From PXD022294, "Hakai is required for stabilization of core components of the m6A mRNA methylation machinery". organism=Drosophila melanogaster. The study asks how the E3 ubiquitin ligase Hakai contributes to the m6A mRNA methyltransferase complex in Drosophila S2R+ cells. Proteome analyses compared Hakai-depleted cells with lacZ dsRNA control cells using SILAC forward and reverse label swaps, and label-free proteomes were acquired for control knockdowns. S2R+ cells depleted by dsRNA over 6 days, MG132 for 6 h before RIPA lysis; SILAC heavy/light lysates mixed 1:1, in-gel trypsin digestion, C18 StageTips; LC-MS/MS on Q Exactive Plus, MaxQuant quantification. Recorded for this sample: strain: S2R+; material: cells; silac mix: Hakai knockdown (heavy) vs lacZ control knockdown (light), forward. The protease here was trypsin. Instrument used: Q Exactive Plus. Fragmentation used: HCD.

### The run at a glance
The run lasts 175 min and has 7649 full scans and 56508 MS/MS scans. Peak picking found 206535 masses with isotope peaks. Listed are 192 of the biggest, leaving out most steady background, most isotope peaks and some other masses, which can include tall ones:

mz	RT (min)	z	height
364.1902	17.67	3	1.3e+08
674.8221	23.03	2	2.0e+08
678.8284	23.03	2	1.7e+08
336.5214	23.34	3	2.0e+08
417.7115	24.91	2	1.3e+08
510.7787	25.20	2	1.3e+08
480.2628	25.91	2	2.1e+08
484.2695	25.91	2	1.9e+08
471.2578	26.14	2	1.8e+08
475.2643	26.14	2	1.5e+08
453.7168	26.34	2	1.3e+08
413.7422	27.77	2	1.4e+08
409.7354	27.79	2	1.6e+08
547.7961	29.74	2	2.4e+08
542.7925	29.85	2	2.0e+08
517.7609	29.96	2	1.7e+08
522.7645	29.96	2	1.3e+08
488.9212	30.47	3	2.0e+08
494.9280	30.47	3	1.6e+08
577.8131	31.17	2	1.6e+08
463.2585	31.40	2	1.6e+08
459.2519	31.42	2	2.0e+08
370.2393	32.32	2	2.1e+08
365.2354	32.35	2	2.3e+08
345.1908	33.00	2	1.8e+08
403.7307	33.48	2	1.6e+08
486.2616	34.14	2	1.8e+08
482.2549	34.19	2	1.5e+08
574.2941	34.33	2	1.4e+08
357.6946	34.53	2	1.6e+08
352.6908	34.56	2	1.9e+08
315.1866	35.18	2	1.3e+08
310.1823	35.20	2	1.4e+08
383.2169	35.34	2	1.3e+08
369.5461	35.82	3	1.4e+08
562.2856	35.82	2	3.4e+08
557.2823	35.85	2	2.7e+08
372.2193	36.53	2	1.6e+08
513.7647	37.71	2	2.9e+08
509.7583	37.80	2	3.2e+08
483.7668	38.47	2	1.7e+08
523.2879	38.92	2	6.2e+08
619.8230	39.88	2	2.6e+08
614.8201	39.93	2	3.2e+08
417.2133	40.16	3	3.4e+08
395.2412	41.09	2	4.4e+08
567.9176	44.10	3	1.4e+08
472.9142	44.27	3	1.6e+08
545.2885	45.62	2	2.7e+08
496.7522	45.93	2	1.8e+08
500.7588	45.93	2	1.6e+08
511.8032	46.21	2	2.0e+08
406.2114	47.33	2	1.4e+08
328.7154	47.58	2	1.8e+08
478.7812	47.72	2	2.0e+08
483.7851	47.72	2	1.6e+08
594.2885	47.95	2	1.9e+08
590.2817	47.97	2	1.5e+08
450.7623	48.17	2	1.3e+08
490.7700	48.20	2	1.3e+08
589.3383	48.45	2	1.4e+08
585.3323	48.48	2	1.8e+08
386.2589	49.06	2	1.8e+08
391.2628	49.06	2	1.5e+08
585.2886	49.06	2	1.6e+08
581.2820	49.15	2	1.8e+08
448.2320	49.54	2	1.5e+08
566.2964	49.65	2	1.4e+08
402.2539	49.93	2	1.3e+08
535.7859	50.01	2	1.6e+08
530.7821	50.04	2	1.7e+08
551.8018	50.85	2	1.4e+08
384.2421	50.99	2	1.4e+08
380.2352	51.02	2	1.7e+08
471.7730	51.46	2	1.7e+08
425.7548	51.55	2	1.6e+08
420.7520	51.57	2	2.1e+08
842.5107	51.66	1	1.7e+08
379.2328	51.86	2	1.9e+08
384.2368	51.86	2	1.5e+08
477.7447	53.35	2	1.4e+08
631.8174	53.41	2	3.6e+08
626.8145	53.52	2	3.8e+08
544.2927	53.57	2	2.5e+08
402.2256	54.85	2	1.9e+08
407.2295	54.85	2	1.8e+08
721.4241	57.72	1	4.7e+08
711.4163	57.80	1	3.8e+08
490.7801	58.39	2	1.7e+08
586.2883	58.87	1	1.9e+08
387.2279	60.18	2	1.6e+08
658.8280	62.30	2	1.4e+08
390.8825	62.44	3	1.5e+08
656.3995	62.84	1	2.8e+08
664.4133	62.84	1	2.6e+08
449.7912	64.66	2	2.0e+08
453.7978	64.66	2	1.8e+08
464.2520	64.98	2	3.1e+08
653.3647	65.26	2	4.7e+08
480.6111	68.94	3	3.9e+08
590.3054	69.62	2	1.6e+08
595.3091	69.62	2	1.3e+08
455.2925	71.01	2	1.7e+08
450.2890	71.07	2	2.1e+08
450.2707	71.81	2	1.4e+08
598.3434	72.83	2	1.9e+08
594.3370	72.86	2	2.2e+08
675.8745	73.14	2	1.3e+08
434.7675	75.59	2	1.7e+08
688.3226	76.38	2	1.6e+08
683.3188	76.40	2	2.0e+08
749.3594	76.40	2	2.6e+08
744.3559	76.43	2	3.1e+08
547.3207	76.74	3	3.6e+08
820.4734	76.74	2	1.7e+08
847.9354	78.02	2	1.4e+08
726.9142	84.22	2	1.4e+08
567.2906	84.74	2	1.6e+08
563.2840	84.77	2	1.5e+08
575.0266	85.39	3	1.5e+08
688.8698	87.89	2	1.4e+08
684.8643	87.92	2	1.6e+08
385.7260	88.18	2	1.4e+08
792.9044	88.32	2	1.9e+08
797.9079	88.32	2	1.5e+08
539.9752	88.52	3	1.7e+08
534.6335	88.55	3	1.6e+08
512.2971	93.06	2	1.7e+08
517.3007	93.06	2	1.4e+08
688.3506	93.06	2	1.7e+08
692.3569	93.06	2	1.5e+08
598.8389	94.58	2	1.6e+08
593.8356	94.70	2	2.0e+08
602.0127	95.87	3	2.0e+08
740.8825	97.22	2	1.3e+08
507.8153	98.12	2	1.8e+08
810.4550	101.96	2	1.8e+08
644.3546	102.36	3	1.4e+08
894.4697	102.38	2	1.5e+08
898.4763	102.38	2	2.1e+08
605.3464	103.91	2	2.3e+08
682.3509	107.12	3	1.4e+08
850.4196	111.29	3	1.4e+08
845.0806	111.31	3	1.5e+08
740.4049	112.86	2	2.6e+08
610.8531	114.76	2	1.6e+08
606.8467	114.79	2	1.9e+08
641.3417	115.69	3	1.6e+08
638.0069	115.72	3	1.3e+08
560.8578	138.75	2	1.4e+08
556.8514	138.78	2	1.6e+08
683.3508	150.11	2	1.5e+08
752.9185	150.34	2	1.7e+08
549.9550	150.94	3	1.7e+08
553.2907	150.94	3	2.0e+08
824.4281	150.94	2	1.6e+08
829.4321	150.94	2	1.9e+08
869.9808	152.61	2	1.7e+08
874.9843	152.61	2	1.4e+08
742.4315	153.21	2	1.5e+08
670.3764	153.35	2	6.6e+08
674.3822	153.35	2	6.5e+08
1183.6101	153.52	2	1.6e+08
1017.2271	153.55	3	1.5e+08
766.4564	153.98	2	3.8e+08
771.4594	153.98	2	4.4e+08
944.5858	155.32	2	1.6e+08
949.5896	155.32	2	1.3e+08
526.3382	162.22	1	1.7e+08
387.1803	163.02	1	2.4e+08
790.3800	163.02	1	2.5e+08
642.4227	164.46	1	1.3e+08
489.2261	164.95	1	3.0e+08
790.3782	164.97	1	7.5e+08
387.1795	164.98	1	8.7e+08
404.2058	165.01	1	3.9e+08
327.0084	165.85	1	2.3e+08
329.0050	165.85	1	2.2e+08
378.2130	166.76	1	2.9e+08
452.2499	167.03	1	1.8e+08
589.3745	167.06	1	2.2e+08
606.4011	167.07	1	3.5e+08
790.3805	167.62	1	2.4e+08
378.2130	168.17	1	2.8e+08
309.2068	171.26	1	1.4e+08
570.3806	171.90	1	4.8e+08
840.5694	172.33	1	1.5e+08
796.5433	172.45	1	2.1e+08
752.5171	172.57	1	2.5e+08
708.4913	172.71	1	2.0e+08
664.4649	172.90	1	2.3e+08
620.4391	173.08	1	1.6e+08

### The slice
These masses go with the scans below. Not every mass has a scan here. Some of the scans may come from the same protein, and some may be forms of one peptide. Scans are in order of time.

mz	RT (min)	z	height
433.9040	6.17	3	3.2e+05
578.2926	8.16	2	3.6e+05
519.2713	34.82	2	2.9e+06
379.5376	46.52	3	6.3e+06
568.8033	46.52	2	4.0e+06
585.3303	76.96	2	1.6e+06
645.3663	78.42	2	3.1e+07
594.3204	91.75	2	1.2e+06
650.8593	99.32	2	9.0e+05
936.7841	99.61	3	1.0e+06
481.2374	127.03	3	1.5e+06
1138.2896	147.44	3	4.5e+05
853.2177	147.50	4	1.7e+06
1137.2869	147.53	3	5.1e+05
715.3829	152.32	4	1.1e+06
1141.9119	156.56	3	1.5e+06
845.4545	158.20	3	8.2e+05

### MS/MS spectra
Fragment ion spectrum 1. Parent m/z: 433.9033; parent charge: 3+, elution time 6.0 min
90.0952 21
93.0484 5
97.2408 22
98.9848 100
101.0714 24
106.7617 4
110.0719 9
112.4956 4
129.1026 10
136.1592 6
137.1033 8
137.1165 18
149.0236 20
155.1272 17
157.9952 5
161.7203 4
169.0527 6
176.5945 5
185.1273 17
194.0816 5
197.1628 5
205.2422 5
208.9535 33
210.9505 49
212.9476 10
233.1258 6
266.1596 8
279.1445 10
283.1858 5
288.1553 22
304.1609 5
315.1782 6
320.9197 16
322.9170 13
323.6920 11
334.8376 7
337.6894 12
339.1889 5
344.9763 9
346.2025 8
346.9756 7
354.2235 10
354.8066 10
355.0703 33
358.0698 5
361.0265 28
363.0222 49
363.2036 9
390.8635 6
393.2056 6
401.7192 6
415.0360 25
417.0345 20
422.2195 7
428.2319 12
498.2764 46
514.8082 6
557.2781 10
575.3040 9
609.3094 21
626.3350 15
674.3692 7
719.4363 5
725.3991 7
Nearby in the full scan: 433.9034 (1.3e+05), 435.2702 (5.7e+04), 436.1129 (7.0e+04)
Top hit: K(+8.01)THAEVQGSAQK(+8.01)
Confidence: very likely, 90%
Other contenders: nothing close
From: Molybdenum cofactor synthesis protein cinnamon (cin, P39205)
Peak annotations: 101.0714 is imm. Q | 110.0719 is imm. H | 137.1165 is y1-H2O | 155.1272 is y1 | 266.1596 is y2-NH3 | 283.1858 is y2 | 288.1553 is b5^2 | 337.6894 is b6^2 | 354.2235 is y3 | 363.2036 is y7^2 | 393.2056 is b7-NH3^2 | 401.7192 is b7^2 | 428.2319 is prec-NH3^3 | 498.2764 is y5 | 575.3040 is b5 | 609.3094 is y6-NH3 | 626.3350 is y6 | 674.3692 is b6 | 725.3991 is y7

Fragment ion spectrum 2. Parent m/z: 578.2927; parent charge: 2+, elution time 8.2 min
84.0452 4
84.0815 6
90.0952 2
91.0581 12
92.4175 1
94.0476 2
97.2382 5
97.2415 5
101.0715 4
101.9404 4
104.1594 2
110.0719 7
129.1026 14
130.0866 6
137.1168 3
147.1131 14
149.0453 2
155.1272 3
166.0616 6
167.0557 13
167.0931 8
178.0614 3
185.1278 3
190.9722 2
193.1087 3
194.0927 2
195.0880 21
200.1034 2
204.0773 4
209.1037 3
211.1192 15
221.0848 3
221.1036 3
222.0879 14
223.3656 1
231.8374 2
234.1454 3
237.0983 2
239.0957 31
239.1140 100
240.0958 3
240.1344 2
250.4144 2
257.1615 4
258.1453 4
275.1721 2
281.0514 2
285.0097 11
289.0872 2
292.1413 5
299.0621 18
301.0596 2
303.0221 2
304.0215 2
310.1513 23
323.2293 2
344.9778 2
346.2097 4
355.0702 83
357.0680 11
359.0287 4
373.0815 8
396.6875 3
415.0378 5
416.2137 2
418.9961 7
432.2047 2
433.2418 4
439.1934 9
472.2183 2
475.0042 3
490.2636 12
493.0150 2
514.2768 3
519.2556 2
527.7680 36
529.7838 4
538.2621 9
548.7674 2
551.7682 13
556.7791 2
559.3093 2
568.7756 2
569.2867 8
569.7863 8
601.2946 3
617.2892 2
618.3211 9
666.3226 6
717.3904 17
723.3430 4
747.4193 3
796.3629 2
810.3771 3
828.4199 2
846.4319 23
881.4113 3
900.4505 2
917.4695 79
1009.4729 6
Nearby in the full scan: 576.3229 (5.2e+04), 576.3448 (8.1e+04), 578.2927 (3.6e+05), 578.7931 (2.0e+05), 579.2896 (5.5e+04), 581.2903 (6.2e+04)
Top hit: THAEVQGSAQK
Confidence: near certain, 99%
Other contenders: nothing close
From: Molybdenum cofactor synthesis protein cinnamon (cin, P39205)
Peak annotations: 84.0452 is imm. E-H2O | 84.0815 is imm. K-NH3 | 101.0715 is imm. Q | 110.0719 is imm. H | 129.1026 is y1-H2O | 130.0866 is y1-NH3 | 147.1131 is y1 | 200.1034 is int AQ | 209.1037 is int HA | 211.1192 is a2 | 221.1036 is b2-H2O | 239.1140 is b2 | 257.1615 is y2-H2O | 258.1453 is y2-NH3 | 275.1721 is y2 | 292.1413 is b3-H2O | 310.1513 is b3 | 346.2097 is y3 | 396.6875 is b8-H2O^2 | 416.2137 is y4-NH3 | 432.2047 is b9-H2O^2 | 433.2418 is y4 | 439.1934 is b4 | 490.2636 is y5 | 519.2556 is y10-NH3^2 | 527.7680 is y10^2 | 538.2621 is b5 | 569.2867 is prec-H2O^2 | 569.7863 is prec-H2O^2 iso1 | 601.2946 is y6-NH3 | 618.3211 is y6 | 666.3226 is b6 | 717.3904 is y7 | 723.3430 is b7 | 810.3771 is b8 | 828.4199 is y8-H2O | 846.4319 is y8 | 881.4113 is b9 | 900.4505 is y9-NH3 | 917.4695 is y9 | 1009.4729 is b10

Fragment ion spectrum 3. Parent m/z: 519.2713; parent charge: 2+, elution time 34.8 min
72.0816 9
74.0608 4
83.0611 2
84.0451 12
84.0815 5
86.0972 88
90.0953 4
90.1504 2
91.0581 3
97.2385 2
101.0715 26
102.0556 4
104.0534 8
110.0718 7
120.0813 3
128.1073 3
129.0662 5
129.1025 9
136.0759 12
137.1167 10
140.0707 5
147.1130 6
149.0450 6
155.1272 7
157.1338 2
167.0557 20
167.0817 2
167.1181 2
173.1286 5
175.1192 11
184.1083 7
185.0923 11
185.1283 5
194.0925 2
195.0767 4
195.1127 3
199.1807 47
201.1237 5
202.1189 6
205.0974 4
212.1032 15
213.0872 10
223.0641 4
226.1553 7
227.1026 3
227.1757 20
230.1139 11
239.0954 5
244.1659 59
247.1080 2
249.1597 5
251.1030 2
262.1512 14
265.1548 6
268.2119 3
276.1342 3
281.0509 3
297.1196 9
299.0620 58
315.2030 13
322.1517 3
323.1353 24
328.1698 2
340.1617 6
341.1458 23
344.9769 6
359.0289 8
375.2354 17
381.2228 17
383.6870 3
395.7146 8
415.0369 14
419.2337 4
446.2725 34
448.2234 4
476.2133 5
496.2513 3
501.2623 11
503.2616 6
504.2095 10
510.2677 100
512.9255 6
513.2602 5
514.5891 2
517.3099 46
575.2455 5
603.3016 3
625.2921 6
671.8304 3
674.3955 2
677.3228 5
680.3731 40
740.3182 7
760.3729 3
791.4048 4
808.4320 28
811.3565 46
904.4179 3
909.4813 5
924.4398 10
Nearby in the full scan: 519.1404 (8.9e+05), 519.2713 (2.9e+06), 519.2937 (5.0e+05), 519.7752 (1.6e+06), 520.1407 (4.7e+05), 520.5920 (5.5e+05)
Top hit: QTQYAALSR
Confidence: very likely, 90%
Other contenders: nothing close
From: Molybdenum cofactor synthesis protein cinnamon (cin, P39205)
Peak annotations: 74.0608 is imm. T | 84.0451 is imm. Q-NH3 | 86.0972 is imm. L/I | 101.0715 is a1 | 136.0759 is imm. Y | 157.1338 is int AL-CO | 173.1286 is int LS-CO | 175.1192 is y1 | 185.1283 is int AL | 201.1237 is int LS | 202.1189 is a2 | 212.1032 is b2-H2O | 213.0872 is b2-NH3 | 230.1139 is b2 | 262.1512 is y2 | 340.1617 is b3-H2O | 341.1458 is b3-NH3 | 375.2354 is y3 | 395.7146 is y7-H2O^2 | 446.2725 is y4 | 504.2095 is b4-NH3 | 510.2677 is prec-H2O^2 | 517.3099 is y5 | 575.2455 is b5-NH3 | 680.3731 is y6 | 791.4048 is y7-NH3 | 808.4320 is y7 | 909.4813 is y8

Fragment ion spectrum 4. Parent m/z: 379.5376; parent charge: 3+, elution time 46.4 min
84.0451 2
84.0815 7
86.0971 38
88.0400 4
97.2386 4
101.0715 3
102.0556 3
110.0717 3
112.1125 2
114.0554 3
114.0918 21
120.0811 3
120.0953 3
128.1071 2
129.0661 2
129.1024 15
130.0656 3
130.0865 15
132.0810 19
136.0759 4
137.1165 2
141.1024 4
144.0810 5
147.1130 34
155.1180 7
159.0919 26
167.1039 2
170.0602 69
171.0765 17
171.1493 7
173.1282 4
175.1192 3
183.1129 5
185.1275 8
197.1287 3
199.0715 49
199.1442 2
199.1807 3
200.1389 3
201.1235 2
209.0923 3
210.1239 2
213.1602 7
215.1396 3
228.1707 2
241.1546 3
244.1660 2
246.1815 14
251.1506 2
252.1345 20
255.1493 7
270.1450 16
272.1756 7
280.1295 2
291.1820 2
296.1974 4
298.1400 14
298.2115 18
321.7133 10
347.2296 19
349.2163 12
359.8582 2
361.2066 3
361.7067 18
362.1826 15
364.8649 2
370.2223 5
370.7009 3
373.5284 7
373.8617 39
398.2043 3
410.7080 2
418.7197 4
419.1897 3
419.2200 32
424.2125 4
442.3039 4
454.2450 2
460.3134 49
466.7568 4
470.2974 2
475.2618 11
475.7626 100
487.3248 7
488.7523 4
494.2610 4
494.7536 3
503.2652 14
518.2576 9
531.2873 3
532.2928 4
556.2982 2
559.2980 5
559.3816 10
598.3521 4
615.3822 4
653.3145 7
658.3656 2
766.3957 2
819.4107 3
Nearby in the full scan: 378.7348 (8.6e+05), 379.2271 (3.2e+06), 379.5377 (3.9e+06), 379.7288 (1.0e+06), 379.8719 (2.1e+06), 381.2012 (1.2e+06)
Top hit: WIDR(+10.01)EELR(+10.01)
Confidence: near certain, 99%
Other contenders: nothing close
From: Molybdenum cofactor synthesis protein cinnamon (cin, P39205)
Peak annotations: 84.0451 is imm. E-H2O | 86.0971 is imm. L/I | 88.0400 is imm. D | 102.0556 is imm. E | 159.0919 is imm. W | 185.1275 is y1 | 272.1756 is a2 | 298.2115 is y2 | 361.7067 is y5^2 | 373.8617 is prec-NH3^3 | 410.7080 is y6-NH3^2 | 419.2200 is y6^2 | 466.7568 is y7-H2O^2 | 475.7626 is y7^2 | 556.2982 is y4

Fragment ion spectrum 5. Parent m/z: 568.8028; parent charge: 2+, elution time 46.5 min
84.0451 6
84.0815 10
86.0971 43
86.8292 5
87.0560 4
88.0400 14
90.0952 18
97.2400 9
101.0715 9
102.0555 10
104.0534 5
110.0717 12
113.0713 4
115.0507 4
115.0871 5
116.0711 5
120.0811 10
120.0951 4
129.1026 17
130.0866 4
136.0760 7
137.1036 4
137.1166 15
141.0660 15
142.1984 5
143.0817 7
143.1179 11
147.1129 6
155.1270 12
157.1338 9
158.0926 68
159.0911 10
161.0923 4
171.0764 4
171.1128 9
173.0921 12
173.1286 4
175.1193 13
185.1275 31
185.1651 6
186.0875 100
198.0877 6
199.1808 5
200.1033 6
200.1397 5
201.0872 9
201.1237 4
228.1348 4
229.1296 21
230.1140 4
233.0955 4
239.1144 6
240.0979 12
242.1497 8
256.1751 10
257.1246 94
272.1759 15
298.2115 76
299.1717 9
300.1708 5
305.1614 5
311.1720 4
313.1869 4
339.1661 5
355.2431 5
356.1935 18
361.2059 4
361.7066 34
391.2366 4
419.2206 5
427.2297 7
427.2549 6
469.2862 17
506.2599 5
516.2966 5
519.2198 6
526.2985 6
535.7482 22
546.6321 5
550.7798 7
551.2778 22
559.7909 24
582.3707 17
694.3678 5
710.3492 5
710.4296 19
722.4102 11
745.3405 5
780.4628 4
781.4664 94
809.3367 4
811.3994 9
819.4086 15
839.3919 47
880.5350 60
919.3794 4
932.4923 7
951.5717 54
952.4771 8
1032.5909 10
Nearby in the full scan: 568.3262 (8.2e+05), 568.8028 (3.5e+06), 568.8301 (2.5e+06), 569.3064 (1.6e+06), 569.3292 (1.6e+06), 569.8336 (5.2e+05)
The same neutral mass as scan 4, at another charge and at about the same time. Shared peaks include that scan's y1, y2, y5^2 and y6^2.
Top hit: WIDR(+10.01)EELR(+10.01)
Confidence: very likely, 95%
Other contenders: nothing close
From: Molybdenum cofactor synthesis protein cinnamon (cin, P39205)
Peak annotations: 84.0451 is imm. E-H2O | 86.0971 is imm. L/I | 88.0400 is imm. D | 102.0555 is imm. E | 159.0911 is imm. W | 185.1275 is y1 | 272.1759 is a2 | 298.2115 is y2 | 300.1708 is b2 | 361.7066 is y5^2 | 419.2206 is y6^2 | 427.2549 is y3 | 710.3492 is b5 | 722.4102 is y5 | 811.3994 is a6 | 839.3919 is b6 | 952.4771 is b7

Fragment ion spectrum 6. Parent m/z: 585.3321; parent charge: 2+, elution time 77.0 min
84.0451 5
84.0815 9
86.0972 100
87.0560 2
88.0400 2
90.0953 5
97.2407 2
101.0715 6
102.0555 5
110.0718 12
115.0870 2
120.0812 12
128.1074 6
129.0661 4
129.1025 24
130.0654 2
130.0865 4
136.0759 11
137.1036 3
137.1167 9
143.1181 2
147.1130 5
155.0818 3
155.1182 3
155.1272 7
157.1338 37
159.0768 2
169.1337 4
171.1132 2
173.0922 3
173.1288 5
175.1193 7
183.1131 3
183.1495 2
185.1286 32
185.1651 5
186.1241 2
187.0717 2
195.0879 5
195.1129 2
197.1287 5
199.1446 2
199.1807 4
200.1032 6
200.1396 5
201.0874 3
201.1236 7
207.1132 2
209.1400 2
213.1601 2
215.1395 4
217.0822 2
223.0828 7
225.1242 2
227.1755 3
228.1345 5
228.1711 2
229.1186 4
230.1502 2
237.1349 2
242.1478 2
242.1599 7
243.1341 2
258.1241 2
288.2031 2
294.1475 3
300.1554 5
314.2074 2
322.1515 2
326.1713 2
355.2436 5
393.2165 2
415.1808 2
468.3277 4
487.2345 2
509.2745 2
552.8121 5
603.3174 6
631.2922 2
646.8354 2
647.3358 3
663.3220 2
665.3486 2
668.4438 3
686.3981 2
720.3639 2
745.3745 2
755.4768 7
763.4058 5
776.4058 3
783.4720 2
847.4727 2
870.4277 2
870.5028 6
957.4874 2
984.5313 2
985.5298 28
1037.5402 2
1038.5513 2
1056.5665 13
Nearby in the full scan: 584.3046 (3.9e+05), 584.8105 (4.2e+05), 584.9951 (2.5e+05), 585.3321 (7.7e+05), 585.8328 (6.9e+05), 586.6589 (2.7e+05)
Top hit: LADDSSLLLSK(+8.01)
Confidence: near certain, 99%
Other contenders: nothing close
From: Dolichyl-diphosphooligosaccharide--protein glycosyltransferase 48 kDa subunit (Ost48, Q24319)
Peak annotations: 86.0972 is imm. L/I | 88.0400 is imm. D | 137.1167 is y1-H2O | 155.1272 is y1 | 157.1338 is a2 | 159.0768 is int AD-CO | 173.1288 is int SL-CO | 183.1131 is int SL-H2O | 185.1286 is b2 | 187.0717 is int AD | 199.1807 is int LL-CO | 201.1236 is int SL | 227.1755 is int LL | 242.1599 is y2 | 300.1554 is b3 | 314.2074 is int SLL | 355.2436 is y3 | 415.1808 is b4 | 468.3277 is y4 | 668.4438 is y6 | 755.4768 is y7 | 870.5028 is y8 | 985.5298 is y9 | 1038.5513 is y10-H2O | 1056.5665 is y10

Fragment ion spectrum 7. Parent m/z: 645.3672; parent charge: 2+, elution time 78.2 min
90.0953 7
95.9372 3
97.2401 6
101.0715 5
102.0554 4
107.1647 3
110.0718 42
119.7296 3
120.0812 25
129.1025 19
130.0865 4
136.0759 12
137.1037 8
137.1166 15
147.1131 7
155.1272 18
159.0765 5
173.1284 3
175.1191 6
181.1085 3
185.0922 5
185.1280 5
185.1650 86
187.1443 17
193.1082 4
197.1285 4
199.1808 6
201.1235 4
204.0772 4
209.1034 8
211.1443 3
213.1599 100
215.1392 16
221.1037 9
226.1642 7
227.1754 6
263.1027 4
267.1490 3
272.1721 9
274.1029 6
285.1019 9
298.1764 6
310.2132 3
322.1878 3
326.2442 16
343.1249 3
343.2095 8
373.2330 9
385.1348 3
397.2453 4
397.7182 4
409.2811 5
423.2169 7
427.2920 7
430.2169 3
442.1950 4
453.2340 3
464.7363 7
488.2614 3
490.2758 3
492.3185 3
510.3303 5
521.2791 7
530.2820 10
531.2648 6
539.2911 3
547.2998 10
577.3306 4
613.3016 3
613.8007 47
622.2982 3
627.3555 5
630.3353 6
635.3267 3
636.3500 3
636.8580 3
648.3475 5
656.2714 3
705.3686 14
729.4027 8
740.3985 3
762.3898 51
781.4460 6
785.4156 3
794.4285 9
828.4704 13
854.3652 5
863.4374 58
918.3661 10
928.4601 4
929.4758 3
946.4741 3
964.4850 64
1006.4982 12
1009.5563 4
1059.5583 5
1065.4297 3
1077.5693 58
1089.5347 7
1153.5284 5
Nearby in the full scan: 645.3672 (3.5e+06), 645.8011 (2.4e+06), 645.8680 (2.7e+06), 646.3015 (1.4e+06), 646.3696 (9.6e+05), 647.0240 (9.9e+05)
Top hit: VILTTGGTGFAPR
Confidence: near certain, 99%
Other contenders: nothing close
From: Molybdenum cofactor synthesis protein cinnamon (cin, P39205)
Peak annotations: 120.0812 is imm. F | 159.0765 is int TG | 175.1191 is y1 | 185.1650 is a2 | 187.1443 is int LT-CO | 197.1285 is int LT-H2O | 199.1808 is int IL-CO | 213.1599 is b2 | 215.1392 is int LT | 227.1754 is int IL | 272.1721 is y2 | 326.2442 is b3 | 343.2095 is y3 | 409.2811 is b4-H2O | 423.2169 is y9-H2O^2 | 427.2920 is b4 | 490.2758 is y4 | 510.3303 is b5-H2O | 539.2911 is y11^2 | 547.2998 is y5 | 630.3353 is y6-H2O | 636.8580 is prec-NH3^2 | 648.3475 is y6 | 705.3686 is y7 | 762.3898 is y8 | 863.4374 is y9 | 946.4741 is y10-H2O | 964.4850 is y10 | 1059.5583 is y11-H2O | 1077.5693 is y11

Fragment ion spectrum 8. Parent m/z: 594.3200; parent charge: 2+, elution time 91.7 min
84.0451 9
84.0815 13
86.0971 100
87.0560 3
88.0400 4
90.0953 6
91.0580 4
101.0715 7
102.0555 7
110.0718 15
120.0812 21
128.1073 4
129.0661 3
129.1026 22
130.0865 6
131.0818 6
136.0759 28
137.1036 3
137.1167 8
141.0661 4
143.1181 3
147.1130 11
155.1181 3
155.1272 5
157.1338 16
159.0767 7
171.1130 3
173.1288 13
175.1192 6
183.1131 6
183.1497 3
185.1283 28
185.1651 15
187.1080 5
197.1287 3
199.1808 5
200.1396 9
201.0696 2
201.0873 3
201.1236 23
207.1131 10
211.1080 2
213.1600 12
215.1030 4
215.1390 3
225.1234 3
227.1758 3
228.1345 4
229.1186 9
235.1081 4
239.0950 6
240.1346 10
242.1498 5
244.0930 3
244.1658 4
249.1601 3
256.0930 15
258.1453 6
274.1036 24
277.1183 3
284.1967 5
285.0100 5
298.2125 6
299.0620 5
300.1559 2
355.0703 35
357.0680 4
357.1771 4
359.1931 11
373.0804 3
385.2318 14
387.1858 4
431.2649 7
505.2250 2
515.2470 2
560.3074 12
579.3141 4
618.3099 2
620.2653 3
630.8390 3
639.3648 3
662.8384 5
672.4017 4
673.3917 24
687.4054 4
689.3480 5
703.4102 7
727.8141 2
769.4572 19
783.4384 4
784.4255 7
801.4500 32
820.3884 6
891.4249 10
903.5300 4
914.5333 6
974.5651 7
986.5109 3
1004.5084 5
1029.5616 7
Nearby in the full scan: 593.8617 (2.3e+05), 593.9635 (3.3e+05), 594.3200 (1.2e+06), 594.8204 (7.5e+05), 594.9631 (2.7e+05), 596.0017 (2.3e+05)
Top hit: ASDIQLEFVR(+10.01)
Confidence: near certain, 99%
Other contenders: nothing close
From: Dolichyl-diphosphooligosaccharide--protein glycosyltransferase 48 kDa subunit (Ost48, Q24319)
Peak annotations: 84.0451 is imm. E-H2O | 86.0971 is imm. L/I | 88.0400 is imm. D | 101.0715 is imm. Q | 102.0555 is imm. E | 120.0812 is imm. F | 131.0818 is a2 | 141.0661 is b2-H2O | 159.0767 is b2 | 185.1283 is y1 | 256.0930 is b3-H2O | 274.1036 is b3 | 284.1967 is y2 | 357.1771 is int DIQ | 359.1931 is a4 | 387.1858 is b4 | 431.2649 is y3 | 515.2470 is b5 | 560.3074 is y4 | 673.3917 is y5 | 783.4384 is y6-H2O | 784.4255 is y6-NH3 | 801.4500 is y6 | 914.5333 is y7 | 1029.5616 is y8

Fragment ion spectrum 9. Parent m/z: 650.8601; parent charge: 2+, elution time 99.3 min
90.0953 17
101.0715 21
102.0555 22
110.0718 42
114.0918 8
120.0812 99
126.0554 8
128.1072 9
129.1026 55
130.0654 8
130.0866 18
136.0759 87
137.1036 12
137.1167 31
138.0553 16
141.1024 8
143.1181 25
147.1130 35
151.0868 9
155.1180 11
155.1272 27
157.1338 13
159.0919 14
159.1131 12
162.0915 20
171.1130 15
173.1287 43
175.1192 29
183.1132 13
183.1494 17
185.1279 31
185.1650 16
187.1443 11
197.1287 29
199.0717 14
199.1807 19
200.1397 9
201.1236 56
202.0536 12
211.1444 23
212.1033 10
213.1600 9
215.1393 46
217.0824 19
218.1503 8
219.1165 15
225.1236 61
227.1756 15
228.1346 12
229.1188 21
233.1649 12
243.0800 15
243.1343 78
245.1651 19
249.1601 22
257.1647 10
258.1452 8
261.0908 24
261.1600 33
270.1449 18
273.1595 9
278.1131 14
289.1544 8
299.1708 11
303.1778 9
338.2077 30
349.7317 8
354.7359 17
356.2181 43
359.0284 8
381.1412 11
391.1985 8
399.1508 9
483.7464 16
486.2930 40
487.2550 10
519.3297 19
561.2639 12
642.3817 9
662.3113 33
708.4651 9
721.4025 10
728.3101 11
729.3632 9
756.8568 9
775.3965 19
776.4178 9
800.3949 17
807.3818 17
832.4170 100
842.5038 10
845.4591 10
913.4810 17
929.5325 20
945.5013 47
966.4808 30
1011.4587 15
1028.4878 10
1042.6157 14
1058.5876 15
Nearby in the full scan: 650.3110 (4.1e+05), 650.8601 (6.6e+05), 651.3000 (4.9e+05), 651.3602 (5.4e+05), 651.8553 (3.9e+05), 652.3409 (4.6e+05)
Top hit: ELLLGLTEEQR
Confidence: near certain, 99%
Other contenders: nothing close
From: LD30467p (M1BP, Q9VHM3)
Peak annotations: 101.0715 is imm. Q | 102.0555 is a1 | 175.1192 is y1 | 215.1393 is a2 | 225.1236 is b2-H2O | 243.1343 is b2 | 303.1778 is y2 | 338.2077 is b3-H2O | 356.2181 is b3 | 561.2639 is y4 | 662.3113 is y5 | 775.3965 is y6 | 832.4170 is y7 | 945.5013 is y8 | 1058.5876 is y9

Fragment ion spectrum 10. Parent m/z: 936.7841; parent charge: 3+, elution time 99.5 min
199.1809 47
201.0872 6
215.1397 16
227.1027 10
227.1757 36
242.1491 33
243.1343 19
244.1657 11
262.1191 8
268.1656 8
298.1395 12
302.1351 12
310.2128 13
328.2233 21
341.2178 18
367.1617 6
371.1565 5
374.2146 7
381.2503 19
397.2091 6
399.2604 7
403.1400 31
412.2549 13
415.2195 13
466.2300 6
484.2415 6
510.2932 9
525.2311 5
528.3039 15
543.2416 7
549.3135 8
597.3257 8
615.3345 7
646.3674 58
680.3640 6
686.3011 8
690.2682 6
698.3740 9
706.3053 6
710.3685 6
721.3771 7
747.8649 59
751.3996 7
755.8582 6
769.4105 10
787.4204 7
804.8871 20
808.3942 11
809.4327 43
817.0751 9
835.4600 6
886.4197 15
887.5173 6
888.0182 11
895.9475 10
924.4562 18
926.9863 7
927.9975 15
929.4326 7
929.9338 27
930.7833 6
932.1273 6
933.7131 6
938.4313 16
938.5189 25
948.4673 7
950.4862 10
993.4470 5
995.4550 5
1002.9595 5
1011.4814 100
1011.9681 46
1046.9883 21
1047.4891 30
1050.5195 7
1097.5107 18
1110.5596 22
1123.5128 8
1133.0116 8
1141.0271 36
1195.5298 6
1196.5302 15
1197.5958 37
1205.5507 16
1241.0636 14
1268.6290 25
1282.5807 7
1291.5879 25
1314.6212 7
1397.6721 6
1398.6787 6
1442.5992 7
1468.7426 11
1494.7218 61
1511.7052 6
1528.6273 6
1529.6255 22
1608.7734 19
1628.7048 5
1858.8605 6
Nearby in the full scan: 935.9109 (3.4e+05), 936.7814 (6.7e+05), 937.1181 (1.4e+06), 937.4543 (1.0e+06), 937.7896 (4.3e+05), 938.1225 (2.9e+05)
Top hit: LLTAESTAYSYNPEASVSDYPHAVGR(+10.01)
Confidence: near certain, 99%
Other contenders: nothing close
From: Dolichyl-diphosphooligosaccharide--protein glycosyltransferase 48 kDa subunit (Ost48, Q24319)
Peak annotations: 199.1809 is a2 | 201.0872 is int AE | 215.1397 is int LT | 227.1027 is int PE | 227.1757 is b2 | 242.1491 is y2 | 298.1395 is int PEA | 302.1351 is int TAE | 310.2128 is b3-H2O | 328.2233 is b3 | 341.2178 is y3 | 381.2503 is b4-H2O | 399.2604 is b4 | 412.2549 is y4 | 415.2195 is int LTAE | 484.2415 is int PEASV | 510.2932 is b5-H2O | 528.3039 is b5 | 549.3135 is y5 | 597.3257 is b6-H2O | 615.3345 is b6 | 646.3674 is y6 | 698.3740 is b7-H2O | 747.8649 is y14^2 | 769.4105 is b8-H2O | 787.4204 is b8 | 804.8871 is y15^2 | 809.4327 is y7 | 886.4197 is y16^2 | 924.4562 is y8 | 929.9338 is y17^2 | 930.7833 is prec-H2O^3 | 950.4862 is b9 | 1002.9595 is y18-NH3^2 | 1011.4814 is y9 | 1046.9883 is y19^2 | 1047.4891 is y19^2 iso1 | 1097.5107 is y20^2 | 1110.5596 is y10 | 1141.0271 is y21^2 | 1197.5958 is y11 | 1205.5507 is y22^2 | 1241.0636 is y23^2 | 1268.6290 is y12 | 1282.5807 is y24-H2O^2 | 1291.5879 is y24^2 | 1314.6212 is b12 | 1397.6721 is y13 | 1398.6787 is y13 iso1 | 1494.7218 is y14 | 1608.7734 is y15 | 1858.8605 is y17

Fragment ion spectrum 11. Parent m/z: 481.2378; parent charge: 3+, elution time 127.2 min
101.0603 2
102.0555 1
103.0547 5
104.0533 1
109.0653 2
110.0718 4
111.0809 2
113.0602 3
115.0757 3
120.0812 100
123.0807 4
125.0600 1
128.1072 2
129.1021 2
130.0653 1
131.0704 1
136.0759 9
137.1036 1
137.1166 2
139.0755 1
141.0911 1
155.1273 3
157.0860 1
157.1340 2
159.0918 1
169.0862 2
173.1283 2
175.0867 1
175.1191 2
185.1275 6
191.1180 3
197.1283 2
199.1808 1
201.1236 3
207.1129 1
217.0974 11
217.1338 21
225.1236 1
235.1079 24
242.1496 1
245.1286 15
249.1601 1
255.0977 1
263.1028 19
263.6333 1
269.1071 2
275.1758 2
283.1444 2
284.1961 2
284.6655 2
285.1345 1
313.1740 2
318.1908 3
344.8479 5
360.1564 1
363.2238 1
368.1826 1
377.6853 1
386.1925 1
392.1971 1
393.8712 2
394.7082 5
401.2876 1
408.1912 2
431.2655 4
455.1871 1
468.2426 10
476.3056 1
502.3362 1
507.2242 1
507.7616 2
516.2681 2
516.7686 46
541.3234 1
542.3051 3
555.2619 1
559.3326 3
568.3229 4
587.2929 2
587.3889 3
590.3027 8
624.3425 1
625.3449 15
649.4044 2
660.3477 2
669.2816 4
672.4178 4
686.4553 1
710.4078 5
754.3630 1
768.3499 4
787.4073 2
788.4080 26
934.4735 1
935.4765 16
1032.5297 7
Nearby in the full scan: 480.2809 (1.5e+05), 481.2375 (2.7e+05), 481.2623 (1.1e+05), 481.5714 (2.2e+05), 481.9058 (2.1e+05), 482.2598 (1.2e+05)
Top hit: no confident match

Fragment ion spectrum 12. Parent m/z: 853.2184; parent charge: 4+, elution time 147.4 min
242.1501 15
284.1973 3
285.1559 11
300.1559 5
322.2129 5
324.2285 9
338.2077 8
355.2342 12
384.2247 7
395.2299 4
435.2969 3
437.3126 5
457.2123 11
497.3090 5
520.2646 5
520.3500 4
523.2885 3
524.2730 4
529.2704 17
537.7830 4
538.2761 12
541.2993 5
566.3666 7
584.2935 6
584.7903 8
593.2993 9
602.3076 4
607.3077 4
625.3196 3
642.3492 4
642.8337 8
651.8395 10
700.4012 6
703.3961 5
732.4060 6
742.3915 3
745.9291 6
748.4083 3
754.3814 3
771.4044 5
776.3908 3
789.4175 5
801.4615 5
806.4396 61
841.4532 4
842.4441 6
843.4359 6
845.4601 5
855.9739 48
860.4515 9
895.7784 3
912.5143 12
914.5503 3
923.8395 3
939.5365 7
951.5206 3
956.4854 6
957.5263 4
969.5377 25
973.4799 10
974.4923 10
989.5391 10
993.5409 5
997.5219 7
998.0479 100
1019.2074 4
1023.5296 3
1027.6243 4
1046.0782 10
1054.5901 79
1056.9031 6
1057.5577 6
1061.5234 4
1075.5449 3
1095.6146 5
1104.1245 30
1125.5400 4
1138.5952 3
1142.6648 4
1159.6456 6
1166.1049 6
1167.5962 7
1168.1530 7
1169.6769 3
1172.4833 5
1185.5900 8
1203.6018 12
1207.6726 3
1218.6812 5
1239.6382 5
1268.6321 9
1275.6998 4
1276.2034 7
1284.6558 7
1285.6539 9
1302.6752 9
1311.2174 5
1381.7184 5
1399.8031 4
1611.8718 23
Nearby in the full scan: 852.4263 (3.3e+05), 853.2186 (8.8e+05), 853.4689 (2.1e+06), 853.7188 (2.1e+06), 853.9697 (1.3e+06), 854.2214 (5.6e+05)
Top hit: QLIGETFANTQVIGNIVPDEKDIIQQELRK
Confidence: near certain, 99%
Other contenders: nothing close
From: Molybdenum cofactor synthesis protein cinnamon (cin, P39205)
Peak annotations: 242.1501 is b2 | 284.1973 is int LIG | 285.1559 is int IGN | 300.1559 is int IGE | 338.2077 is b3-NH3 | 355.2342 is b3 | 384.2247 is int VIGN | 395.2299 is b4-NH3 | 523.2885 is b5-H2O | 524.2730 is b5-NH3 | 541.2993 is b5 | 625.3196 is b6-NH3 | 642.3492 is b6 | 700.4012 is y11^2 | 703.3961 is y18^3 | 771.4044 is b7-H2O | 789.4175 is b7 | 801.4615 is y6 | 806.4396 is y13^2 | 842.4441 is b8-H2O | 855.9739 is y14^2 | 860.4515 is b8 | 912.5143 is y15^2 | 914.5503 is y7 | 956.4854 is b9-H2O | 969.5377 is y16^2 | 974.4923 is b9 | 989.5391 is y17-NH3^2 | 998.0479 is y17^2 | 1019.2074 is y27^3 | 1027.6243 is y8 | 1046.0782 is y18-NH3^2 | 1054.5901 is y18^2 | 1056.9031 is y28^3 | 1075.5449 is b10 | 1095.6146 is y19-NH3^2 | 1104.1245 is y19^2 | 1142.6648 is y9 | 1159.6456 is y20-NH3^2 | 1168.1530 is y20^2 | 1185.5900 is b11-H2O | 1203.6018 is b11 | 1218.6812 is y21^2 | 1239.6382 is b23-H2O^2 | 1275.6998 is y22^2 | 1276.2034 is y22^2 iso1 | 1284.6558 is b12-H2O | 1285.6539 is b12-NH3 | 1302.6752 is b12 | 1311.2174 is y23^2 | 1399.8031 is y11 | 1611.8718 is y13

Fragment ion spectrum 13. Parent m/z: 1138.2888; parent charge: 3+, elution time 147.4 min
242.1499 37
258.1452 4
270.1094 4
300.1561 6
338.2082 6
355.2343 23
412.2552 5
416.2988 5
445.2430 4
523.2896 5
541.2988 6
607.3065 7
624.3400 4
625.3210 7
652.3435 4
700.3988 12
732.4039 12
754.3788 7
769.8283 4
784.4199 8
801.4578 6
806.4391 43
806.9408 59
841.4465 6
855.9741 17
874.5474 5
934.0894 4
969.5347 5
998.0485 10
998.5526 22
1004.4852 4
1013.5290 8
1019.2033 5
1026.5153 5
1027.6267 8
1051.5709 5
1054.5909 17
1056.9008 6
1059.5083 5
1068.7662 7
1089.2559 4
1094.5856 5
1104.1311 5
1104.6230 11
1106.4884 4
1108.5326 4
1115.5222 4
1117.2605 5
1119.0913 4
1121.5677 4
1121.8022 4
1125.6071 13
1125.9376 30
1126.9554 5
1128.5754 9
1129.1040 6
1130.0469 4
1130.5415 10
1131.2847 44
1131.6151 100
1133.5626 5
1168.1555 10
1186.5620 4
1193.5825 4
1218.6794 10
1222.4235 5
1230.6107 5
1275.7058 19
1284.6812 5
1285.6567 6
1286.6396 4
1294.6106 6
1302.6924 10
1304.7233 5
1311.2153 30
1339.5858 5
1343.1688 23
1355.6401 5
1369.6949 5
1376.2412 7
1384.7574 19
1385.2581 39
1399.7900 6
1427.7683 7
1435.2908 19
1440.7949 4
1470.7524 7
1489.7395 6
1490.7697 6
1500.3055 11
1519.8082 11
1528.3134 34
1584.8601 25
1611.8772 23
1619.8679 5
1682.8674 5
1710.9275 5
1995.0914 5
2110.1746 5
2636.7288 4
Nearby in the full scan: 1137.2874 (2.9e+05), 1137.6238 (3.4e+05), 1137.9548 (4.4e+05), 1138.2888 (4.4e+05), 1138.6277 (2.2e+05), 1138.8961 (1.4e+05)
Top hit: QLIGETFANTQVIGNIVPDEKDIIQQELRK with an M+3 precursor
Confidence: near certain, 99%
Other contenders: nothing close
From: Molybdenum cofactor synthesis protein cinnamon (cin, P39205)
Peak annotations: 242.1499 is b2 | 258.1452 is int EK | 300.1561 is int IGE | 338.2082 is b3-NH3 | 355.2343 is b3 | 412.2552 is b4 | 416.2988 is y3 | 523.2896 is b5-H2O | 541.2988 is b5 | 624.3400 is b6-H2O | 625.3210 is b6-NH3 | 700.3988 is y11^2 | 801.4578 is y6 | 806.4391 is y13^2 | 806.9408 is y13^2 iso1 | 855.9741 is y14^2 | 969.5347 is y16^2 | 998.0485 is y17^2 | 998.5526 is y17^2 iso1 | 1019.2033 is y27^3 | 1027.6267 is y8 | 1054.5909 is y18^2 | 1056.9008 is y28^3 | 1104.1311 is y19^2 | 1104.6230 is y19^2 iso1 | 1131.2847 is prec-H2O^3 | 1131.6151 is prec-NH3^3 | 1168.1555 is y20^2 | 1218.6794 is y21^2 | 1275.7058 is y22^2 | 1285.6567 is b12-NH3 | 1311.2153 is y23^2 | 1376.2412 is y24-NH3^2 | 1384.7574 is y24^2 | 1385.2581 is y24^2 iso1 | 1399.7900 is y11 | 1435.2908 is y25^2 | 1519.8082 is y27-NH3^2 | 1528.3134 is y27^2 | 1584.8601 is y28^2 | 1611.8772 is y13 | 1682.8674 is b16-NH3 | 1710.9275 is y14 | 1995.0914 is y17

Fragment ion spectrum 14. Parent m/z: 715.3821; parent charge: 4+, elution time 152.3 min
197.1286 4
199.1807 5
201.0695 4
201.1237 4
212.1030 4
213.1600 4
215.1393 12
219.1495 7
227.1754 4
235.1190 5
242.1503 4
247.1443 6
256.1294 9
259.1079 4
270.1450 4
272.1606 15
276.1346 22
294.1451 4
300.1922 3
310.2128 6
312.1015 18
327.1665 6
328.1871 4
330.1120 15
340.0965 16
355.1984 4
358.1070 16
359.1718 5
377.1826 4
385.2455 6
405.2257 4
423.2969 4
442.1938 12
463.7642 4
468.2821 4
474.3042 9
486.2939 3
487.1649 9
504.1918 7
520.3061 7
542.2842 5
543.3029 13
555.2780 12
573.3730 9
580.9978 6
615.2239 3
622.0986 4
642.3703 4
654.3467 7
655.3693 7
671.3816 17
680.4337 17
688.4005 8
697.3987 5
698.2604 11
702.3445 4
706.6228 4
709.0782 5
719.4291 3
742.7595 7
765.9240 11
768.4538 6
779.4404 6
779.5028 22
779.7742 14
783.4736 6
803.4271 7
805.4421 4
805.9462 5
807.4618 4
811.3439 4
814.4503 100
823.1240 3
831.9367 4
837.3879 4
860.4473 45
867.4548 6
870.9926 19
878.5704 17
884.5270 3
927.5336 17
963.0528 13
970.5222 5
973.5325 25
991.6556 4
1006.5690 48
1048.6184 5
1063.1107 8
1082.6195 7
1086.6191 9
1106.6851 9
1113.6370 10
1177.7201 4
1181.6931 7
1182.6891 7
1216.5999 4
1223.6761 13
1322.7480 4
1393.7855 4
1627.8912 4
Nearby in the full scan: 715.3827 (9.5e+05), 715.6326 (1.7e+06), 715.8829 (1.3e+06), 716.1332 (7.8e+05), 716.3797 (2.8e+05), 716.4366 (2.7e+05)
Top hit: EC(+125.05)FQTISALLPHAVHLIGDDVSLVR
Confidence: near certain, 99%
Other contenders: nothing close
From: Molybdenum cofactor synthesis protein cinnamon (cin, P39205)
Peak annotations: 197.1286 is int TI-H2O | 199.1807 is int LL-CO | 201.1237 is int IS | 213.1600 is int LV | 215.1393 is int TI | 227.1754 is int LL | 235.1190 is int PH | 272.1606 is int ISA | 276.1346 is int FQ | 300.1922 is int VSL | 330.1120 is a2 | 340.0965 is b2-H2O | 358.1070 is b2 | 359.1718 is int FQT-H2O | 377.1826 is int FQT | 385.2455 is int ISAL | 405.2257 is int PHAV | 474.3042 is y4 | 487.1649 is b3-H2O | 504.1918 is int C(+125.05)FQ | 542.2842 is int PHAVH | 543.3029 is y15^3 | 573.3730 is y5 | 580.9978 is y16^3 | 615.2239 is b4-H2O | 642.3703 is y18^3 | 655.3693 is int PHAVHL | 671.3816 is y19^3 | 688.4005 is y6 | 697.3987 is y13^2 | 709.0782 is y20^3 | 742.7595 is y21^3 | 765.9240 is y14^2 | 803.4271 is y7 | 805.4421 is y15-H2O^2 | 805.9462 is y15-H2O^2 iso1 | 814.4503 is y15^2 | 860.4473 is y8 | 870.9926 is y16^2 | 927.5336 is y17^2 | 963.0528 is y18^2 | 973.5325 is y9 | 1006.5690 is y19^2 | 1063.1107 is y20^2 | 1086.6191 is y10 | 1113.6370 is y21^2 | 1223.6761 is y11 | 1322.7480 is y12 | 1393.7855 is y13 | 1627.8912 is y15

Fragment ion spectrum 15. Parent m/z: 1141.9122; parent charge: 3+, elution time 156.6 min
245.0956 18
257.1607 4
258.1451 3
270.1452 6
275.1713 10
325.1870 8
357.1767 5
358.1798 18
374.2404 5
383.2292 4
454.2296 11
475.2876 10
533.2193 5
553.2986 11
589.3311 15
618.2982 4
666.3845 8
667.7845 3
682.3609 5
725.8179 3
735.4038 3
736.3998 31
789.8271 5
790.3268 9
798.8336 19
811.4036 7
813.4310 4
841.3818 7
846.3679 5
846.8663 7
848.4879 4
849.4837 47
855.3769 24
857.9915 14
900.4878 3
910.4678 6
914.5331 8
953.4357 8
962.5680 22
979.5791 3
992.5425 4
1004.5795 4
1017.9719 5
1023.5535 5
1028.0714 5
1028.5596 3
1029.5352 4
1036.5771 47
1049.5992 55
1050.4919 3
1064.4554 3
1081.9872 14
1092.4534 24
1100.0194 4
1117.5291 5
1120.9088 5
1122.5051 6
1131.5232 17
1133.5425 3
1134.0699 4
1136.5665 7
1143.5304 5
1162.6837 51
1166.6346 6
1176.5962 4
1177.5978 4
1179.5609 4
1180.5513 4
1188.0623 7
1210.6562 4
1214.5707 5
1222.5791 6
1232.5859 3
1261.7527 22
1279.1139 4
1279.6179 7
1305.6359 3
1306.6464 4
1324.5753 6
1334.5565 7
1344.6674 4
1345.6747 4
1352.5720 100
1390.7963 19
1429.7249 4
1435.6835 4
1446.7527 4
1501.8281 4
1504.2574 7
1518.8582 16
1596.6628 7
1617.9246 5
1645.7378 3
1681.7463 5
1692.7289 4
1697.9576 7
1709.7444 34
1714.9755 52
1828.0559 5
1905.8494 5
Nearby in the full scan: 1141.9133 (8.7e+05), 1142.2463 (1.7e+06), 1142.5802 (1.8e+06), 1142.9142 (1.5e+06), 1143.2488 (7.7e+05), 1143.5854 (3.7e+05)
Top hit: TGTGTDSDRNSPYPM(+15.99)LPVQEVLSIIFNTVQK
Confidence: near certain, 99%
Other contenders: nothing close
From: Molybdenum cofactor synthesis protein cinnamon (cin, P39205)
Peak annotations: 245.0956 is int PM(+15.99) | 257.1607 is y2-H2O | 258.1451 is y2-NH3 | 275.1713 is y2 | 325.1870 is int PVQ | 357.1767 is int VQE | 358.1798 is int PM(+15.99)L | 374.2404 is y3 | 454.2296 is int PVQE | 475.2876 is y4 | 533.2193 is b6 | 553.2986 is int PVQEV | 589.3311 is y5 | 618.2982 is int PYPM(+15.99)L | 666.3845 is int PVQEVL | 667.7845 is b13-H2O^2 | 682.3609 is int PM(+15.99)LPVQ | 736.3998 is y6 | 789.8271 is b15-H2O^2 | 790.3268 is b15-NH3^2 | 798.8336 is b15^2 | 846.3679 is b16-H2O^2 | 846.8663 is b16-NH3^2 | 849.4837 is y7 | 855.3769 is b16^2 | 857.9915 is y15^2 | 914.5331 is y16^2 | 953.4357 is b18^2 | 962.5680 is y8 | 1004.5795 is y18-CH4SO^2 | 1028.0714 is y18-NH3^2 | 1036.5771 is y18^2 | 1049.5992 is y9 | 1064.4554 is a11 | 1081.9872 is b20^2 | 1092.4534 is b11 | 1131.5232 is b21^2 | 1162.6837 is y10 | 1166.6346 is y20^2 | 1179.5609 is b22-NH3^2 | 1188.0623 is b22^2 | 1222.5791 is b23-H2O^2 | 1261.7527 is y11 | 1279.1139 is b24-H2O^2 | 1279.6179 is b24-NH3^2 | 1324.5753 is a13 | 1334.5565 is b13-H2O | 1344.6674 is b25^2 | 1352.5720 is b13 | 1390.7963 is y12 | 1501.8281 is y13-NH3 | 1518.8582 is y13 | 1596.6628 is b15 | 1617.9246 is y14 | 1645.7378 is b16-CH4SO | 1681.7463 is a16 | 1692.7289 is b16-NH3 | 1697.9576 is y15-NH3 | 1709.7444 is b16 | 1714.9755 is y15 | 1828.0559 is y16 | 1905.8494 is b18

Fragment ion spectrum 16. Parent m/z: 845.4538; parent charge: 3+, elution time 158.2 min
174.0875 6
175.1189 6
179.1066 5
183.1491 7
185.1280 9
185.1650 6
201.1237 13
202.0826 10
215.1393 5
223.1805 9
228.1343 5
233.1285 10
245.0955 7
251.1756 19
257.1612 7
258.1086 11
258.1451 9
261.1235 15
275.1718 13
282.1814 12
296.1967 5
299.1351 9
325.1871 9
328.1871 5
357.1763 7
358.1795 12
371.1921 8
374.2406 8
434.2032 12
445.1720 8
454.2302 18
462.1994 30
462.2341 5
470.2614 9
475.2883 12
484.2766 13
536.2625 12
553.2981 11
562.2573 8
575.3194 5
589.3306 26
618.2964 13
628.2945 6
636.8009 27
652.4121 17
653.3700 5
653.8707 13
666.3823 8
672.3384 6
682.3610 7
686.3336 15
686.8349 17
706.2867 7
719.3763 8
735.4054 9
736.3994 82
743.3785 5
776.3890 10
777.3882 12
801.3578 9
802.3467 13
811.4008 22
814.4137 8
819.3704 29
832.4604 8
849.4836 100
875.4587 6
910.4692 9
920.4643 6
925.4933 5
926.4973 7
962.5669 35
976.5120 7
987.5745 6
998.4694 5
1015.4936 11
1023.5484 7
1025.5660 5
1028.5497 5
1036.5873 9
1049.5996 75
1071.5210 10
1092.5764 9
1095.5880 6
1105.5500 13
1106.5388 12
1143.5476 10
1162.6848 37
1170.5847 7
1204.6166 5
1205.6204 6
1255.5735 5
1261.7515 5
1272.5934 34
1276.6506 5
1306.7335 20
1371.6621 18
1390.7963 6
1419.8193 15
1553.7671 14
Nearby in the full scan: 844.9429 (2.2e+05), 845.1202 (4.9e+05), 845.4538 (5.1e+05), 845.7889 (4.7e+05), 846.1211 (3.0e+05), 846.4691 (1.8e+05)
Top hit: NSPYPM(+15.99)LPVQEVLSIIFNTVQK with an M+1 precursor
Confidence: near certain, 99%
Other contenders: nothing close
From: Molybdenum cofactor synthesis protein cinnamon (cin, P39205)
Peak annotations: 174.0875 is a2 | 201.1237 is int LS | 202.0826 is b2 | 228.1343 is int VQ | 233.1285 is int PY-CO | 245.0955 is int PM(+15.99) | 257.1612 is y2-H2O | 258.1086 is int QE | 258.1451 is y2-NH3 | 261.1235 is int PY | 275.1718 is y2 | 299.1351 is b3 | 325.1871 is int PVQ | 357.1763 is int VQE | 358.1795 is int PYP | 374.2406 is y3 | 434.2032 is a4 | 445.1720 is b4-NH3 | 454.2302 is int PVQE | 462.1994 is b4 | 462.2341 is int FNTV | 470.2614 is int QEVL | 475.2883 is y4 | 553.2981 is int PVQEV | 589.3306 is y5 | 618.2964 is int PYPM(+15.99)L | 666.3823 is int PVQEVL | 682.3610 is int PM(+15.99)LPVQ | 706.2867 is b6 | 719.3763 is y6-NH3 | 736.3994 is y6 | 801.3578 is b7-H2O | 802.3467 is b7-NH3 | 819.3704 is b7 | 832.4604 is y7-NH3 | 849.4836 is y7 | 962.5669 is y8 | 998.4694 is b9-NH3 | 1015.4936 is b9 | 1036.5873 is y18^2 | 1049.5996 is y9 | 1143.5476 is b10 | 1162.6848 is y10 | 1255.5735 is b11-NH3 | 1261.7515 is y11 | 1272.5934 is b11 | 1371.6621 is b12 | 1390.7963 is y12 | 1553.7671 is b14-H2O

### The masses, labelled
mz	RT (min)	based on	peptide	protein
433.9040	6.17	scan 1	K(+8.01)THAEVQGSAQK(+8.01)	cin
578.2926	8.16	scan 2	THAEVQGSAQK	cin
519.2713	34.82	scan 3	QTQYAALSR	cin
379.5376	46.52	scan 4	WIDR(+10.01)EELR(+10.01)	cin
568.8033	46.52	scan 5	WIDR(+10.01)EELR(+10.01)	cin
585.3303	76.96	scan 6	LADDSSLLLSK(+8.01)	Ost48
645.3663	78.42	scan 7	VILTTGGTGFAPR	cin
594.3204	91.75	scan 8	ASDIQLEFVR(+10.01)	Ost48
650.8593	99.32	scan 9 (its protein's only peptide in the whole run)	ELLLGLTEEQR	M1BP (rests on one peptide)
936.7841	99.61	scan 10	LLTAESTAYSYNPEASVSDYPHAVGR(+10.01)	Ost48
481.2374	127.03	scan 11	no label	-
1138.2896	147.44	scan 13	QLIGETFANTQVIGNIVPDEKDIIQQELRK with an M+3 precursor	cin
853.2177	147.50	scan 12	QLIGETFANTQVIGNIVPDEKDIIQQELRK	cin
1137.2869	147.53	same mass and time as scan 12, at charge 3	QLIGETFANTQVIGNIVPDEKDIIQQELRK	cin
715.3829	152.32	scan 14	EC(+125.05)FQTISALLPHAVHLIGDDVSLVR	cin
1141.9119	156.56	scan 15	TGTGTDSDRNSPYPM(+15.99)LPVQEVLSIIFNTVQK	cin
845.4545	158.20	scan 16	NSPYPM(+15.99)LPVQEVLSIIFNTVQK with an M+1 precursor	cin

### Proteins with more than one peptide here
- Scans 1, 2, 3, 4, 5, 7, 12, 13, 14, 15 and 16: 9 peptides of Molybdenum cofactor synthesis protein cinnamon (cin, P39205). These scans cover residues 30-80, 109-117, 140-176 and 184-214 of its 601 residues.
- Scans 6, 8 and 10: 3 peptides of Dolichyl-diphosphooligosaccharide--protein glycosyltransferase 48 kDa subunit (Ost48, Q24319). These scans cover residues 57-67, 197-222 and 333-342 of its 449 residues.